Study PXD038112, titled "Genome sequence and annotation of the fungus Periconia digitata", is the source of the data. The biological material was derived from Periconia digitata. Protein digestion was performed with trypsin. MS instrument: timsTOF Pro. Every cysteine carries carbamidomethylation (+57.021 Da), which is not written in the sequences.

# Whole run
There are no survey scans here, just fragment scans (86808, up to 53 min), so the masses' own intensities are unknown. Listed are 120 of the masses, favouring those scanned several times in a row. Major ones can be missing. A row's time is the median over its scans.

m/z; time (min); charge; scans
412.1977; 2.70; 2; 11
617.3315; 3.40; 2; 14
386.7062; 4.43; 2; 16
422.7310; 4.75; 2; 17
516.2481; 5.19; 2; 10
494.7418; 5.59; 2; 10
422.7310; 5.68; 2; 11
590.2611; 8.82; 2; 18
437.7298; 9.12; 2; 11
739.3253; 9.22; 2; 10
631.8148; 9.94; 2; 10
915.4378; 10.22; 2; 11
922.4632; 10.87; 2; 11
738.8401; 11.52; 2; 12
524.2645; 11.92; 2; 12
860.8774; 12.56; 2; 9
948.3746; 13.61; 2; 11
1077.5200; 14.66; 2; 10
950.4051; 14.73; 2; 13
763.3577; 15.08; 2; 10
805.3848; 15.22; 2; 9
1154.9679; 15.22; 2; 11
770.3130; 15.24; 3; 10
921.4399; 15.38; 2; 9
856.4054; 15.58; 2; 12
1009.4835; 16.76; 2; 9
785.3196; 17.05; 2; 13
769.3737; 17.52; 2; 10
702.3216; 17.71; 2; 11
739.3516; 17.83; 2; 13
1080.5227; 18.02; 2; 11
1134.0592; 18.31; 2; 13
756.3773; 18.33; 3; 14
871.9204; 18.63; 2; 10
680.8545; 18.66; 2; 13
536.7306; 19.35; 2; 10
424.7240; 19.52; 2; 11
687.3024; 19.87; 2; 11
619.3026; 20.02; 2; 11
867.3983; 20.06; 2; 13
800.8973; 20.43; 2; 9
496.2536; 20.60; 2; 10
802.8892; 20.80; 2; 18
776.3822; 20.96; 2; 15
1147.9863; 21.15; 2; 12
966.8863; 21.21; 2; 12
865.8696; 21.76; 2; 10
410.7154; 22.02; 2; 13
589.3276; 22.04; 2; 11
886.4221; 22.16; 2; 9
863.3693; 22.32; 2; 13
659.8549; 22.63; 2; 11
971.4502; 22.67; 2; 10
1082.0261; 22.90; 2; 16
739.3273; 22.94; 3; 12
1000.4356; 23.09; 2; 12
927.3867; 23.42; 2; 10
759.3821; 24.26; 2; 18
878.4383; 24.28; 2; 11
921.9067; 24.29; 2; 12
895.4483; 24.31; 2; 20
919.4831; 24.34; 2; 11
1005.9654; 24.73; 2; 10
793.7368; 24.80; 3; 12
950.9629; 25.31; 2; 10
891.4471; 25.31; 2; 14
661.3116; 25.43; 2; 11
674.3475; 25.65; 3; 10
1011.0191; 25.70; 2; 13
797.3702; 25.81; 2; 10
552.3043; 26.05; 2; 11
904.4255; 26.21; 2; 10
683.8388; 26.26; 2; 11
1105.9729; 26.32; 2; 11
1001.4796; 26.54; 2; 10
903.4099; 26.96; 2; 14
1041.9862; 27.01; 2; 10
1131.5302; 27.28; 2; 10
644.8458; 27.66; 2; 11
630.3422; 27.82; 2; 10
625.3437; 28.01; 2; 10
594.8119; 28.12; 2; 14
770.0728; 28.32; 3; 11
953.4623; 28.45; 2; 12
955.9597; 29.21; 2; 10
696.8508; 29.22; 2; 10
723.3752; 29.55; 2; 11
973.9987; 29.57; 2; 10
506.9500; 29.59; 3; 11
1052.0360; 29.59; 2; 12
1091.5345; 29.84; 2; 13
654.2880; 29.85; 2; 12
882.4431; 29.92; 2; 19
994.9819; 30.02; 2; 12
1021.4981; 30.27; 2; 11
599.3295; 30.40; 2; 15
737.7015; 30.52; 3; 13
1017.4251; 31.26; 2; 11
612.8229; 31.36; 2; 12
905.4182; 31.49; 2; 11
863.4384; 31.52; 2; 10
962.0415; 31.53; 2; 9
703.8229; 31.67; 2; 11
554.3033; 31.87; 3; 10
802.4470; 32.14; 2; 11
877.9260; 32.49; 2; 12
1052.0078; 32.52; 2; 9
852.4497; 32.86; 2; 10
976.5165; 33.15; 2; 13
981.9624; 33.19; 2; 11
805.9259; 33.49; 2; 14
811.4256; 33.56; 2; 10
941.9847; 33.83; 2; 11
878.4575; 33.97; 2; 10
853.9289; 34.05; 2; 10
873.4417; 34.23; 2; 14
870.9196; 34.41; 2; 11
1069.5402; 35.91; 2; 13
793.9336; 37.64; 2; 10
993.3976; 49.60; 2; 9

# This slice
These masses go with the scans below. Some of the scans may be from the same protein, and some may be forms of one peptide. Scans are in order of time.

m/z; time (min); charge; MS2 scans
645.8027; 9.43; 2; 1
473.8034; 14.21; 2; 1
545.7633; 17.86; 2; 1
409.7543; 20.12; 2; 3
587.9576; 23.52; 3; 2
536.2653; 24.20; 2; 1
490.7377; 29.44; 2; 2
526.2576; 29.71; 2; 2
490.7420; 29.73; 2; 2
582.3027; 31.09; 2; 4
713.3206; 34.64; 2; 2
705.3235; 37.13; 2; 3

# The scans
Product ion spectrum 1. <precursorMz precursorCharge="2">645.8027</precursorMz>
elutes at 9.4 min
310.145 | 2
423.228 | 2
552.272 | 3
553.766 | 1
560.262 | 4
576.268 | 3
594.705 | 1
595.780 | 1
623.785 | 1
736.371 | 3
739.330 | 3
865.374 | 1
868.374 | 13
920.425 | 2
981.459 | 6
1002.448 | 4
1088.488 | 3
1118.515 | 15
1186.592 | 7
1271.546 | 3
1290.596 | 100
Peak assignments: 576.268 -> y5, 739.330 -> y6 +Y, 868.374 -> y7 +E, 981.459 -> y8 +I, 1118.515 -> y9 +H, 310.145 -> b3 +TAH, 423.228 -> b4 +I, 552.272 -> b5 +E, 1002.448 -> b9, 1290.596 -> prec
Peptide: TAHIEYATDNR
Estimated probability: 99%

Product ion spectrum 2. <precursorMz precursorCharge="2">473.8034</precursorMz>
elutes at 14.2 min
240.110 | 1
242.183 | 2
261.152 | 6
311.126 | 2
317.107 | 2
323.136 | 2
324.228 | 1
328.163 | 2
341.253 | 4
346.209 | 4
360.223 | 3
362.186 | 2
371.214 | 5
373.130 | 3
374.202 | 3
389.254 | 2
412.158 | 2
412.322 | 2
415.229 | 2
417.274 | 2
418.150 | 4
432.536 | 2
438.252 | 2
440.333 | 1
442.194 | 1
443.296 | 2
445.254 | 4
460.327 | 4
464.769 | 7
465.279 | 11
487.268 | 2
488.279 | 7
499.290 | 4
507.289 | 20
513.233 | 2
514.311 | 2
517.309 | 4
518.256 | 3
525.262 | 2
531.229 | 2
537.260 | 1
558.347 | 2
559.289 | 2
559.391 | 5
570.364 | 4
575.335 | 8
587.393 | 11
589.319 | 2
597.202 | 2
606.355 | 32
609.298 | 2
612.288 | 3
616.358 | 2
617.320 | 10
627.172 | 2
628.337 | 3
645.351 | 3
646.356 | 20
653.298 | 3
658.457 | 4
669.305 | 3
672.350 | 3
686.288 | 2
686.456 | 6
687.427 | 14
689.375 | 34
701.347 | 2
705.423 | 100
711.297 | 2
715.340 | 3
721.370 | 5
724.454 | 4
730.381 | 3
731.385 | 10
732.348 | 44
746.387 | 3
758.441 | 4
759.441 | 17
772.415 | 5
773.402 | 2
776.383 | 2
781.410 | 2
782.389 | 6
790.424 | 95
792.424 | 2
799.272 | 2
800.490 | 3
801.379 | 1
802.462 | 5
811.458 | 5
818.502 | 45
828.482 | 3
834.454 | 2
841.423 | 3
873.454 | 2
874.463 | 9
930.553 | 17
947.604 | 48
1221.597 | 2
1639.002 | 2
Peak assignments: 261.152 -> y2 +NK, 360.223 -> y3 +V, 507.289 -> y4 +F, 606.355 -> y5 +V, 705.423 -> y6 +V, 818.502 -> y7 +I, 242.183 -> b2 +KI, 341.253 -> b3 +V, 587.393 -> b5 +VF, 686.456 -> b6 +V, 800.490 -> b7 +N, 589.319 -> y5-NH3, 324.228 -> b3-NH3, 570.364 -> b5-NH3, 559.391 -> a5, 658.457 -> a6, 346.209 -> internal-VVF
Peptide: KIVVFVNK
Estimated probability: 99%

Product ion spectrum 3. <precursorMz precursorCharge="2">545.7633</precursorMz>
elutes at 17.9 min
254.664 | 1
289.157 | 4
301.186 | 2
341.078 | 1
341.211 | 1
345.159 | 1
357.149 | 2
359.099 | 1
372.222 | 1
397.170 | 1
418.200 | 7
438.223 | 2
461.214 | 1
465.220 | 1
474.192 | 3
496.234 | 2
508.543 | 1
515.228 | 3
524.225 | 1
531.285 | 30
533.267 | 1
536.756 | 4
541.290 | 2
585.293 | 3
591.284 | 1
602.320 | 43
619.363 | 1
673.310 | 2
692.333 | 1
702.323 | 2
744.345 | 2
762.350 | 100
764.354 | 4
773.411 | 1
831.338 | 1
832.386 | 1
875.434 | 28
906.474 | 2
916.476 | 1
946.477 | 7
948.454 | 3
Peak assignments: 289.157 -> y2 +NR, 418.200 -> y3 +E, 531.285 -> y4 +L, 602.320 -> y5 +A, 762.350 -> y6 +C, 875.434 -> y7 +L, 438.223 -> y7++, 946.477 -> y8 +A, 585.293 -> y5-NH3, 744.345 -> y6-H2O, 465.220 -> y8-NH3++, 536.756 -> prec-H2O++, 345.159 -> internal-ALC
Peptide: GSALCALENR
Estimated probability: 99%

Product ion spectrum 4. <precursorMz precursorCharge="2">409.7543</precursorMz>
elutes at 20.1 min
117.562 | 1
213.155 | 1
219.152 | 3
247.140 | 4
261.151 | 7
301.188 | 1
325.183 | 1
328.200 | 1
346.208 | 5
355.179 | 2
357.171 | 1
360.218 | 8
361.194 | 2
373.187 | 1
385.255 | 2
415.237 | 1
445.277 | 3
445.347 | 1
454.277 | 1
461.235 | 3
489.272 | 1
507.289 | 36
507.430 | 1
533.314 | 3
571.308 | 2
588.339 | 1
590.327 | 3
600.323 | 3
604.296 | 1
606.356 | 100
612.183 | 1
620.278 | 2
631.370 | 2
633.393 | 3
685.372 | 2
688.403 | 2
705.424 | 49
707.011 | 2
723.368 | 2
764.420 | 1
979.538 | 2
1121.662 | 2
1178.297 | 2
Against scan 2, this peptide measures about 128.10 Da lighter. Recurring here: scan 2's y2, y3, y4, y5 and y6. Moved by the same mass: that scan's b3 to 213.155 (b2 here).
Peak assignments: 261.151 -> y2 +NK, 360.218 -> y3 +V, 507.289 -> y4 +F, 606.356 -> y5 +V, 705.424 -> y6 +V, 213.155 -> b2 +IV, 688.403 -> y6-NH3, 247.140 -> internal-VF, 346.208 -> internal-VVF, 445.277 -> internal-VVFV
Peptide: IVVFVNK
Estimated probability: 99%

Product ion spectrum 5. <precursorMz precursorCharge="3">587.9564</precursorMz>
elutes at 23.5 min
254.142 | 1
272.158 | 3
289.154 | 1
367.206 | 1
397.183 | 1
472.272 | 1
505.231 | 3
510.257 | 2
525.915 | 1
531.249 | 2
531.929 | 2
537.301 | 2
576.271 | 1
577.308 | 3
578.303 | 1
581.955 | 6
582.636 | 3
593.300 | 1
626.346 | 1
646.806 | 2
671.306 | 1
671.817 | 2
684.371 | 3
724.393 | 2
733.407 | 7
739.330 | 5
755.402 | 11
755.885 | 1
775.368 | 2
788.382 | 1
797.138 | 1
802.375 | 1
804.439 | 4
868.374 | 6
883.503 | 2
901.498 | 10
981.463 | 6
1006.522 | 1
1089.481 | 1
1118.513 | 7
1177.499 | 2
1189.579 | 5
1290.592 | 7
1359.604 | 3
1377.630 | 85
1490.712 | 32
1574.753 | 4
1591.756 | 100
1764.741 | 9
Compared with scan 1, this peptide measures about 471.26 Da heavier. Recurring here: scan 1's y5, y6, y7, y8 and y9.
Peak assignments: 505.231 -> y4, 576.271 -> y5 +A, 739.330 -> y6 +Y, 868.374 -> y7 +E, 981.463 -> y8 +I, 1118.513 -> y9 +H, 1290.592 -> y11 +TA, 1377.630 -> y12 +S, 1490.712 -> y13 +I, 1591.756 -> y14 +T, 272.158 -> b3 +GIT, 472.272 -> b5 +IS, 1359.604 -> y12-H2O, 626.346 -> b7-H2O, 581.955 -> prec-H2O+++
Peptide: GITISTAHIEYATDNR
Estimated probability: 99%

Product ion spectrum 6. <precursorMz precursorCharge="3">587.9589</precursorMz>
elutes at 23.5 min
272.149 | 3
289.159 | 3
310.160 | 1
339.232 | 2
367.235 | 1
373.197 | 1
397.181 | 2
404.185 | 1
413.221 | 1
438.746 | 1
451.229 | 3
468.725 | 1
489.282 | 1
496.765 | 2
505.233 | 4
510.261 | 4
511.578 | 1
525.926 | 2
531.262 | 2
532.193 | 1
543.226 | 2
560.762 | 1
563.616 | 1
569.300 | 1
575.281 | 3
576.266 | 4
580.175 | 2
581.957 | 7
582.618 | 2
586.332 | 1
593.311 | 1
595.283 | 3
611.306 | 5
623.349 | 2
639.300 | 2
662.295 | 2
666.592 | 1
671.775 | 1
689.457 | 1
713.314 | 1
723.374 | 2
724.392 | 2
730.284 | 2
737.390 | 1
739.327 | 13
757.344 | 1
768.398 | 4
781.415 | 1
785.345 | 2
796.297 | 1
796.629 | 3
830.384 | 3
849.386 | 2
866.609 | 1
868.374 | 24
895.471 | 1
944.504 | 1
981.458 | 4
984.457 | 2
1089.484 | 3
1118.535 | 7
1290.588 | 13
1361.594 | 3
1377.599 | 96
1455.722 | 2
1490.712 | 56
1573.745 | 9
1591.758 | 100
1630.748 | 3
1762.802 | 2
The same precursor as scan 5 and at about the same time. The peaks in common include that scan's y4, y5, y6, y7, y8, y11, y13 and y14.
Peak assignments: 289.159 -> y2 +NR, 404.185 -> y3 +D, 505.233 -> y4 +T, 576.266 -> y5 +A, 739.327 -> y6 +Y, 868.374 -> y7 +E, 981.458 -> y8 +I, 595.283 -> y10++ +AH, 1290.588 -> y11 +T, 1490.712 -> y13 +IS, 1591.758 -> y14 +T, 781.415 -> b8, 1573.745 -> y14-H2O, 367.235 -> b4-H2O, 438.746 -> b9-H2O++, 581.957 -> prec-H2O+++, 397.181 -> internal-STAH, 451.229 -> internal-AHIE
Peptide: GITISTAHIEYATDNR
Estimated probability: 99%

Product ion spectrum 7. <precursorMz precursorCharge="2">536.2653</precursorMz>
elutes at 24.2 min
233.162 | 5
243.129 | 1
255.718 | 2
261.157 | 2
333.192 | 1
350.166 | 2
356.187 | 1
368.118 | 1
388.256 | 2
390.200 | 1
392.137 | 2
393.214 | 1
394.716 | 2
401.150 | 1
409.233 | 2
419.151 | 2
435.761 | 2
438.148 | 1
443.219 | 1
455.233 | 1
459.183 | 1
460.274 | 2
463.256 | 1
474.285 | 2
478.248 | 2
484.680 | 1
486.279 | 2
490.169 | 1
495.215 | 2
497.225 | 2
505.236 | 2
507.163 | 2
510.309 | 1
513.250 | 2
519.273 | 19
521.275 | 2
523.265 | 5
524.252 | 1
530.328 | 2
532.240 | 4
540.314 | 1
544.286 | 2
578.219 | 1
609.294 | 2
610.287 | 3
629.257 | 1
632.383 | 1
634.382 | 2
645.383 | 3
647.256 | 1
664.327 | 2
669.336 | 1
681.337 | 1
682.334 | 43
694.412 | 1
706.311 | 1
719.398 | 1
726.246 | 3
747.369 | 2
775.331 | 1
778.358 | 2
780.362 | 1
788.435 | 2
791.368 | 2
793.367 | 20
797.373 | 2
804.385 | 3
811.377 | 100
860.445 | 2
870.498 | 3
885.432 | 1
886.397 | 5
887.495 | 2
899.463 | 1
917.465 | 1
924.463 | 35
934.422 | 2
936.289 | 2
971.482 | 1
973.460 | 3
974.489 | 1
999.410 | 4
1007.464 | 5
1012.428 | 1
Peak assignments: 519.273 -> y5, 682.334 -> y6 +Y, 811.377 -> y7 +E, 924.463 -> y8 +L, 261.157 -> b2 +FL, 390.200 -> b3 +E, 610.287 -> b5 +YG, 664.327 -> y6-H2O, 793.367 -> y7-H2O, 233.162 -> a2
Peptide: FLEYGSIDK
Estimated probability: 99%

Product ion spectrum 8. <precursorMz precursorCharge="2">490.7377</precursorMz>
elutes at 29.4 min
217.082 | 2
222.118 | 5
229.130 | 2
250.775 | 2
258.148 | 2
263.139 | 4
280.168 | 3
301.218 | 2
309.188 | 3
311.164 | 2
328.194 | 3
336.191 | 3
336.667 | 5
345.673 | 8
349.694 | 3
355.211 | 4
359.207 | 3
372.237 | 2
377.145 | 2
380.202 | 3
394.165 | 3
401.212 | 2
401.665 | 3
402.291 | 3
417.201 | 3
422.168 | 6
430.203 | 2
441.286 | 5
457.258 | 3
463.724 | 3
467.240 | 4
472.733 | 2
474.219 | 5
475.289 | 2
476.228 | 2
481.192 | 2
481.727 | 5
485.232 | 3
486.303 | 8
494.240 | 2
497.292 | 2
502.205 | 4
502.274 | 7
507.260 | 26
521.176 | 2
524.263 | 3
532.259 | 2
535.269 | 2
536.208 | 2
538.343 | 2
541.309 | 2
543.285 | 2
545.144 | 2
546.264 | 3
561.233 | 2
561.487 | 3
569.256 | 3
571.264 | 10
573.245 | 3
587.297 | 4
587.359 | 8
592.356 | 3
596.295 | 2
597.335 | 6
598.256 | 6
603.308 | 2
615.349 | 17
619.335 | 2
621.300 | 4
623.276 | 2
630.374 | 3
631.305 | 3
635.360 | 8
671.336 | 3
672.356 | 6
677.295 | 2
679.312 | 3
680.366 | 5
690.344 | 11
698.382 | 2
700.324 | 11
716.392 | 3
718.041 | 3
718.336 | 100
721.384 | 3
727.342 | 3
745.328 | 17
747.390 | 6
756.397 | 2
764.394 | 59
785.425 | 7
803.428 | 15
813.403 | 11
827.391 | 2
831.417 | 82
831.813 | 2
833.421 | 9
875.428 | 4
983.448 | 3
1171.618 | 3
Peak assignments: 263.139 -> y2 +LM, 507.260 -> y4 +PF, 635.360 -> y5 +K, 764.394 -> y6 +E, 217.082 -> b2 +DT, 474.219 -> b4 +EK, 571.264 -> b5 +P, 718.336 -> b6 +F, 831.417 -> b7 +L, 700.324 -> b6-H2O, 813.403 -> b7-H2O, 690.344 -> a6, 803.428 -> a7, 481.727 -> prec-H2O++, 486.303 -> internal-KPFL
Peptide: DTEKPFLM
Estimated probability: 99%

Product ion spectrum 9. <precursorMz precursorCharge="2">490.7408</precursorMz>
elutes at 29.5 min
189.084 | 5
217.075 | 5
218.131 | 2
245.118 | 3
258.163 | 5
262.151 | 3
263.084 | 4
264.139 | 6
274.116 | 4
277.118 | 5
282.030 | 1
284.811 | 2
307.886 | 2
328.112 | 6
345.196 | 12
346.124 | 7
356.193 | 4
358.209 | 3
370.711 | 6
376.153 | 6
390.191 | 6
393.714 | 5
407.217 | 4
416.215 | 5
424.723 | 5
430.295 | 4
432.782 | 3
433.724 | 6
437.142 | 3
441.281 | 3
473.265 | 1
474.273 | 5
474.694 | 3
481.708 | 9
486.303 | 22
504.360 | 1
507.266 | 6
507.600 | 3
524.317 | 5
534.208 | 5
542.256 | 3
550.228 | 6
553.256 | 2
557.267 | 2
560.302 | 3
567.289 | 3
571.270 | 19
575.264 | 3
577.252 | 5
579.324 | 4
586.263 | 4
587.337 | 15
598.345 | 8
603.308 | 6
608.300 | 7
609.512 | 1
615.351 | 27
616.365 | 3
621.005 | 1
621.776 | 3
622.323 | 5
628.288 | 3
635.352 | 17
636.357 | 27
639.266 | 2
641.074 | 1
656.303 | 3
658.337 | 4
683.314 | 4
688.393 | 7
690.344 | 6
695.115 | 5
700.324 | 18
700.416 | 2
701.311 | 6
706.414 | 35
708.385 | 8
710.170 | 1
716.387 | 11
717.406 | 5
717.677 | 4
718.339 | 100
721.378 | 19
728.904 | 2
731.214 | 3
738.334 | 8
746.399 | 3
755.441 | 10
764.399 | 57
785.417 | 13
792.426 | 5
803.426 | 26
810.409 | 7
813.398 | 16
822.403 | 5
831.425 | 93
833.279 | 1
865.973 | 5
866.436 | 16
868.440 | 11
The same precursor as scan 8 and at about the same time. Recurring here: that scan's b5, b6, b7, y4, y5 and y6.
Peak assignments: 507.266 -> y4, 635.352 -> y5 +K, 764.399 -> y6 +E, 346.124 -> b3 +DTE, 571.270 -> b5 +KP, 718.339 -> b6 +F, 831.425 -> b7 +L, 416.215 -> b7++, 328.112 -> b3-H2O, 553.256 -> b5-H2O, 700.324 -> b6-H2O, 701.311 -> b6-NH3, 189.084 -> a2, 690.344 -> a6, 803.426 -> a7, 358.209 -> internal-PFL, 486.303 -> internal-KPFL
Peptide: DTEKPFLM
Estimated probability: 99%

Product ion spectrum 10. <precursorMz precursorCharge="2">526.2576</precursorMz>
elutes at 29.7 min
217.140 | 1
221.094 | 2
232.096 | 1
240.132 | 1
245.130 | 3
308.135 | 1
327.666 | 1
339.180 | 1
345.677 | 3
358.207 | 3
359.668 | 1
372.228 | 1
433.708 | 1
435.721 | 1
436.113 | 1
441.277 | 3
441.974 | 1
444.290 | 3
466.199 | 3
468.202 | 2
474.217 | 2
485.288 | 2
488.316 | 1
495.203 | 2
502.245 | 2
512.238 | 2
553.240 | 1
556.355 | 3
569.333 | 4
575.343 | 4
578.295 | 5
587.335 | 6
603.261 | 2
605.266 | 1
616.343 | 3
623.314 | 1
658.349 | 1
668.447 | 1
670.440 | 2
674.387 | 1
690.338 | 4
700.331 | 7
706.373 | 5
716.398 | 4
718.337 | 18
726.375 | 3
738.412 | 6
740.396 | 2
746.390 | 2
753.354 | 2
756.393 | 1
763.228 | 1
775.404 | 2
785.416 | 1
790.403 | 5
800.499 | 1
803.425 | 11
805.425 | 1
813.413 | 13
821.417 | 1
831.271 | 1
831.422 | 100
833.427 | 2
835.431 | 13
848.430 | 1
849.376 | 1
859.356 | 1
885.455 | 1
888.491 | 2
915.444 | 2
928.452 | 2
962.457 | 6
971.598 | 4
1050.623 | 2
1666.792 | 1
Against scan 9, this peptide measures about 71.03 Da heavier. The peaks in common include that scan's b6 and b7. Moved by the same mass: scan 9's y4 to 578.295 (y5 here), y6 to 835.431 (y7 here).
Peak assignments: 221.094 -> y2 +MA, 578.295 -> y5 +PFL, 835.431 -> y7 +EK, 474.217 -> b4, 718.337 -> b6 +PF, 359.668 -> b6++, 831.422 -> b7 +L, 962.457 -> b8 +M, 700.331 -> b6-H2O, 813.413 -> b7-H2O, 690.338 -> a6, 803.425 -> a7, 245.130 -> internal-LM, 358.207 -> internal-PFL
Peptide: DTEKPFLMA
Estimated probability: 95%

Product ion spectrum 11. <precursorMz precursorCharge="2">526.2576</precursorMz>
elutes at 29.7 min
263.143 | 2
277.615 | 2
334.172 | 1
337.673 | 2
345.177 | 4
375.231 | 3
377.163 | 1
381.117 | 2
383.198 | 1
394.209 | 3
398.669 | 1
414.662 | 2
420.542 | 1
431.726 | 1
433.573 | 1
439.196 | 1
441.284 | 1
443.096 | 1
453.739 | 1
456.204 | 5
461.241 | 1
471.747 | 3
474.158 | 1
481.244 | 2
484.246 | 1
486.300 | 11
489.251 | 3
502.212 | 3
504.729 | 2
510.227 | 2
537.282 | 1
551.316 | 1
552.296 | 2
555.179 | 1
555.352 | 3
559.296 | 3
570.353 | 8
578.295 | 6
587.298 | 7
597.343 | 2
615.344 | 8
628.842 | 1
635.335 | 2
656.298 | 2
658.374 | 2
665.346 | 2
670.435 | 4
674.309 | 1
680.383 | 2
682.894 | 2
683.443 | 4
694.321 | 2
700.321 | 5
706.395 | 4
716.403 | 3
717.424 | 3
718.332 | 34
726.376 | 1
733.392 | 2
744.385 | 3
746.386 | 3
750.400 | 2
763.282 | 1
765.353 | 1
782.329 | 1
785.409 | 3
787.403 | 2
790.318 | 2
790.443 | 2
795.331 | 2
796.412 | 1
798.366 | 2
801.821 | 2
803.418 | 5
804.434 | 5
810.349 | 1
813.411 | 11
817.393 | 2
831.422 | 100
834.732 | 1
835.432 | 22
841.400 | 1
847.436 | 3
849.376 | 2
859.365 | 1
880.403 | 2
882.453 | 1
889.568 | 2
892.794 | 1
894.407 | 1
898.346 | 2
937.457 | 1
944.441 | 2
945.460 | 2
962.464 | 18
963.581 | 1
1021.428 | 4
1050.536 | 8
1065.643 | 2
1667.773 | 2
The same precursor as scan 10 and at about the same time. Recurring here: scan 10's b6, b7, b8, y5 and y7.
Peak assignments: 334.172 -> y3 +LMA, 481.244 -> y4 +F, 578.295 -> y5 +P, 706.395 -> y6 +K, 835.432 -> y7 +E, 718.332 -> b6, 831.422 -> b7 +L, 962.464 -> b8 +M, 456.204 -> b4-H2O, 700.321 -> b6-H2O, 813.411 -> b7-H2O, 944.441 -> b8-H2O, 803.418 -> a7, 486.300 -> internal-KPFL, 489.251 -> internal-PFLM
Peptide: DTEKPFLMA
Estimated probability: 99%

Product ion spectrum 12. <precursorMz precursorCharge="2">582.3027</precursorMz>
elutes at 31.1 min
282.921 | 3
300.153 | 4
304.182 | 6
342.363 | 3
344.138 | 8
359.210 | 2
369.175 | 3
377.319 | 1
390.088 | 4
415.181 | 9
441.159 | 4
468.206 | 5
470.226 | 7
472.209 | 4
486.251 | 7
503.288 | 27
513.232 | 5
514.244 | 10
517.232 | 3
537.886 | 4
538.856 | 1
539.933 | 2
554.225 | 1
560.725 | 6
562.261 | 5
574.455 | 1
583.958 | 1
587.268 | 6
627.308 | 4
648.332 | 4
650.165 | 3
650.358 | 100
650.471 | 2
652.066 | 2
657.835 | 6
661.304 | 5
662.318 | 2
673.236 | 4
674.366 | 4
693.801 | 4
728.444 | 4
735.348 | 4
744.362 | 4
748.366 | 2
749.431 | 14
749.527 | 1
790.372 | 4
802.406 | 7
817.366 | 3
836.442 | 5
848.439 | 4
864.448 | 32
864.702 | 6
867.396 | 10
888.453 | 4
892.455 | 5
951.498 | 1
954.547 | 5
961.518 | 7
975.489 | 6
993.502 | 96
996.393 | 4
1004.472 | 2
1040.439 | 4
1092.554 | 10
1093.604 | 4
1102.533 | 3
Peak assignments: 503.288 -> y5, 650.358 -> y6 +F, 749.431 -> y7 +V, 864.448 -> y8 +D, 993.502 -> y9 +E, 1092.554 -> y10 +V, 300.153 -> b3 +AVE, 415.181 -> b4 +D, 514.244 -> b5 +V, 661.304 -> b6 +F, 748.366 -> b7 +S, 975.489 -> y9-H2O, 486.251 -> a5
Peptide: AVEDVFSIAGR
Estimated probability: 99%

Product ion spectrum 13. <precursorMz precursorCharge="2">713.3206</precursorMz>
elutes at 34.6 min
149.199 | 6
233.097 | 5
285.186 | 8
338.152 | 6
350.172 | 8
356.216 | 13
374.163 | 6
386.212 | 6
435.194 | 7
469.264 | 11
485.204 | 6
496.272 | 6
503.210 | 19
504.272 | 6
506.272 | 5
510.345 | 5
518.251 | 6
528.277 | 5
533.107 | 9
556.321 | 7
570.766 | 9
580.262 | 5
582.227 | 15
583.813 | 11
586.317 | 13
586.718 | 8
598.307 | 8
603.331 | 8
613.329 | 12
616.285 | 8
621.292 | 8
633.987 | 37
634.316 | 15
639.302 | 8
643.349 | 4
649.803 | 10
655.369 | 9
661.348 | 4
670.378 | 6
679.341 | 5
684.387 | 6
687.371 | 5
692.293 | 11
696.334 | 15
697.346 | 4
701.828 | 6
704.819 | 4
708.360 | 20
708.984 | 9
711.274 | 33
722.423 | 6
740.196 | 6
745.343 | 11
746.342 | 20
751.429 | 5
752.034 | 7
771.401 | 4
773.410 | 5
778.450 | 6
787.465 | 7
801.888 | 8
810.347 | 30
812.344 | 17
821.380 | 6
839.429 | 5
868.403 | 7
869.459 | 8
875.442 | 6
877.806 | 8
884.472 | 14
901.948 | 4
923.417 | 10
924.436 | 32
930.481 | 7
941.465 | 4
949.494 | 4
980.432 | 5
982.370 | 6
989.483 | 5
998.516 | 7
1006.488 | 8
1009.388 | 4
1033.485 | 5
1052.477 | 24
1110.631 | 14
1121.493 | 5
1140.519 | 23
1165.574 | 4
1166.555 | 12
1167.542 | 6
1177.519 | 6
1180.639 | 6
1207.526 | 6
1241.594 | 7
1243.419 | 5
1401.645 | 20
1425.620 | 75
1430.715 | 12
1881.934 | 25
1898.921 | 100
Peak assignments: 435.194 -> y3 +EMR, 582.227 -> y4 +M[Oxidation], 711.274 -> y5 +E, 810.347 -> y6 +V, 923.417 -> y7 +L, 1052.477 -> y8 +E, 1165.574 -> y9 +L, 374.163 -> b3 +EML, 503.210 -> b4 +E, 616.285 -> b5 +L, 746.342 -> y6-CH4SO, 485.204 -> b4-H2O, 697.346 -> b6-H2O, 233.097 -> a2, 704.819 -> prec-NH3++, 1425.620 -> prec
Peptide: EMLELVEM[Oxidation]EMR
Estimated probability: 80%
Alternative assignments: EMLELVEMEM[Oxidation]R [10%]

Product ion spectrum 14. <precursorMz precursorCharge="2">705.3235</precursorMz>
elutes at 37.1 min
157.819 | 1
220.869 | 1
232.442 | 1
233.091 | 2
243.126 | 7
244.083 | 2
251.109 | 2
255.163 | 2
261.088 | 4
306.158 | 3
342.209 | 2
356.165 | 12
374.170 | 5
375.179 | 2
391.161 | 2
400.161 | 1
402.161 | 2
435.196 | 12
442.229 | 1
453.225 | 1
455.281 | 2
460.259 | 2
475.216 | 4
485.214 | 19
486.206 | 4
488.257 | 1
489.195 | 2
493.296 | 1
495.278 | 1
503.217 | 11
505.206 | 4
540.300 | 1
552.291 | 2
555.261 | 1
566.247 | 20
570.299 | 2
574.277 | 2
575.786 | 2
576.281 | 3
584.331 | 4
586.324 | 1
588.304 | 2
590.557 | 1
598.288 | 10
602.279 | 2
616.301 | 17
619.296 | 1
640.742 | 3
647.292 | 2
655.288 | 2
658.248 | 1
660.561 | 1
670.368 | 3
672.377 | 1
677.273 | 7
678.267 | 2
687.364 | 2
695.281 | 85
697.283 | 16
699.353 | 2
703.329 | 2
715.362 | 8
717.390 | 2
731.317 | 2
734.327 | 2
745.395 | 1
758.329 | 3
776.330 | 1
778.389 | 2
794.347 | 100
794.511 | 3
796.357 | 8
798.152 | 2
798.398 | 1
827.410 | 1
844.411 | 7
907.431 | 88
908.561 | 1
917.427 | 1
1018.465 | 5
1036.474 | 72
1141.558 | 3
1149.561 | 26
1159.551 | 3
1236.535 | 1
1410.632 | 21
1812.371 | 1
Peak assignments: 306.158 -> y2 +MR, 435.196 -> y3 +E, 566.247 -> y4 +M, 695.281 -> y5 +E, 794.347 -> y6 +V, 907.431 -> y7 +L, 1036.474 -> y8 +E, 1149.561 -> y9 +L, 261.088 -> b2 +EM, 374.170 -> b3 +L, 503.217 -> b4 +E, 616.301 -> b5 +L, 715.362 -> b6 +V, 844.411 -> b7 +E, 677.273 -> y5-H2O, 678.267 -> y5-NH3, 776.330 -> y6-H2O, 1018.465 -> y8-H2O, 356.165 -> b3-H2O, 485.214 -> b4-H2O, 598.288 -> b5-H2O, 233.091 -> a2, 475.216 -> a4, 588.304 -> a5, 455.281 -> internal-LELV, 489.195 -> internal-VEME
Peptide: EMLELVEMEMR
Estimated probability: 99%

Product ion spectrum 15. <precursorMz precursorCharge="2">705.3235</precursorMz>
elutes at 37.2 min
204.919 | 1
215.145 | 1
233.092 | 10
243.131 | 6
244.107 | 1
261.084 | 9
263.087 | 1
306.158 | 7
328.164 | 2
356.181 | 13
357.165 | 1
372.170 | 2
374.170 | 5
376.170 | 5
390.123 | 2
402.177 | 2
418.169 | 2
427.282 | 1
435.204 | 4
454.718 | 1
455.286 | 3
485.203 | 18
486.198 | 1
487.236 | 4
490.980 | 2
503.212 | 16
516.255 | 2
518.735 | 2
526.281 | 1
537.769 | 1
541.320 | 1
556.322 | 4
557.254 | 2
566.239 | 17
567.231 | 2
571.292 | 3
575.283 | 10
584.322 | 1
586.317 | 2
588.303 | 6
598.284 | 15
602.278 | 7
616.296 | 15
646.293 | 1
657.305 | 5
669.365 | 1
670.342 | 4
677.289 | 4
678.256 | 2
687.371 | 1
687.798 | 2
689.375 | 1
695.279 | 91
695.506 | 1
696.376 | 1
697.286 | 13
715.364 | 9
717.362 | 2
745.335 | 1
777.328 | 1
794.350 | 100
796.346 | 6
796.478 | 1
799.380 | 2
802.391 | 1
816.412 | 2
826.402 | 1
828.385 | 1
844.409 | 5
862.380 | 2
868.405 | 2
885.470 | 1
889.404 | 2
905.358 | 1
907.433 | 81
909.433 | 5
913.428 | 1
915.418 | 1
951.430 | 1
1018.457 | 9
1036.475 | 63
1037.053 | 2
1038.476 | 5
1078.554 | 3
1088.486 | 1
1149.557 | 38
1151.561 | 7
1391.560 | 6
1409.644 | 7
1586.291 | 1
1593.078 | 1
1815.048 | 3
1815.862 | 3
Same precursor as scan 14 and at about the same time. Shared peaks include scan 14's y2, y3, y4, y5, y6, y7, y8 and y9.
Peak assignments: 306.158 -> y2 +MR, 435.204 -> y3 +E, 566.239 -> y4 +M, 695.279 -> y5 +E, 794.350 -> y6 +V, 907.433 -> y7 +L, 1036.475 -> y8 +E, 518.735 -> y8++, 1149.557 -> y9 +L, 575.283 -> y9++, 374.170 -> b3 +EML, 503.212 -> b4 +E, 616.296 -> b5 +L, 715.364 -> b6 +V, 844.409 -> b7 +E, 418.169 -> y3-NH3, 678.256 -> y5-NH3, 777.328 -> y6-NH3, 1018.457 -> y8-H2O, 485.203 -> b4-H2O, 598.284 -> b5-H2O, 826.402 -> b7-H2O, 233.092 -> a2, 588.303 -> a5, 687.371 -> a6, 816.412 -> a7, 1409.644 -> prec, 243.131 -> internal-LE, 455.286 -> internal-LELV
Peptide: EMLELVEMEMR
Estimated probability: 99%

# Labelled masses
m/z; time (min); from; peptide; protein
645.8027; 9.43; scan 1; TAHIEYATDNR; Elongation factor Tu (A0A9W4UT17)
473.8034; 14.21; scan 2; KIVVFVNK; Elongation factor Tu (A0A9W4UT17)
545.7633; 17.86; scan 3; GSALCALENR; Elongation factor Tu (A0A9W4UT17)
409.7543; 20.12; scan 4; IVVFVNK; Elongation factor Tu (A0A9W4UT17)
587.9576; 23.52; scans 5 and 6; GITISTAHIEYATDNR; Elongation factor Tu (A0A9W4UT17)
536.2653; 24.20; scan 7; FLEYGSIDK; Elongation factor Tu (A0A9W4UT17)
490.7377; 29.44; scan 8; DTEKPFLM; Elongation factor Tu (A0A9W4UT17)
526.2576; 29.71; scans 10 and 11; DTEKPFLMA; Elongation factor Tu (A0A9W4UT17)
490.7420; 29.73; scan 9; DTEKPFLM; Elongation factor Tu (A0A9W4UT17)
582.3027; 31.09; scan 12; AVEDVFSIAGR; Elongation factor Tu (A0A9W4UT17)
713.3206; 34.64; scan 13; EMLELVEM[Oxidation]EMR (site uncertain); Elongation factor Tu (A0A9W4UT17)
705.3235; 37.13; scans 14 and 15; EMLELVEMEMR; Elongation factor Tu (A0A9W4UT17)

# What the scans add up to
- Scans 1, 2, 3, 4, 5, 6, 7, 8, 9, 10, 11, 12, 13, 14 and 15: 10 peptides of Elongation factor Tu (PDIGIT_LOCUS14500, A0A9W4UT17). These scans cover residues 80-88, 96-111, 166-173, 181-191, 209-218 and 244-262 of its 438 residues.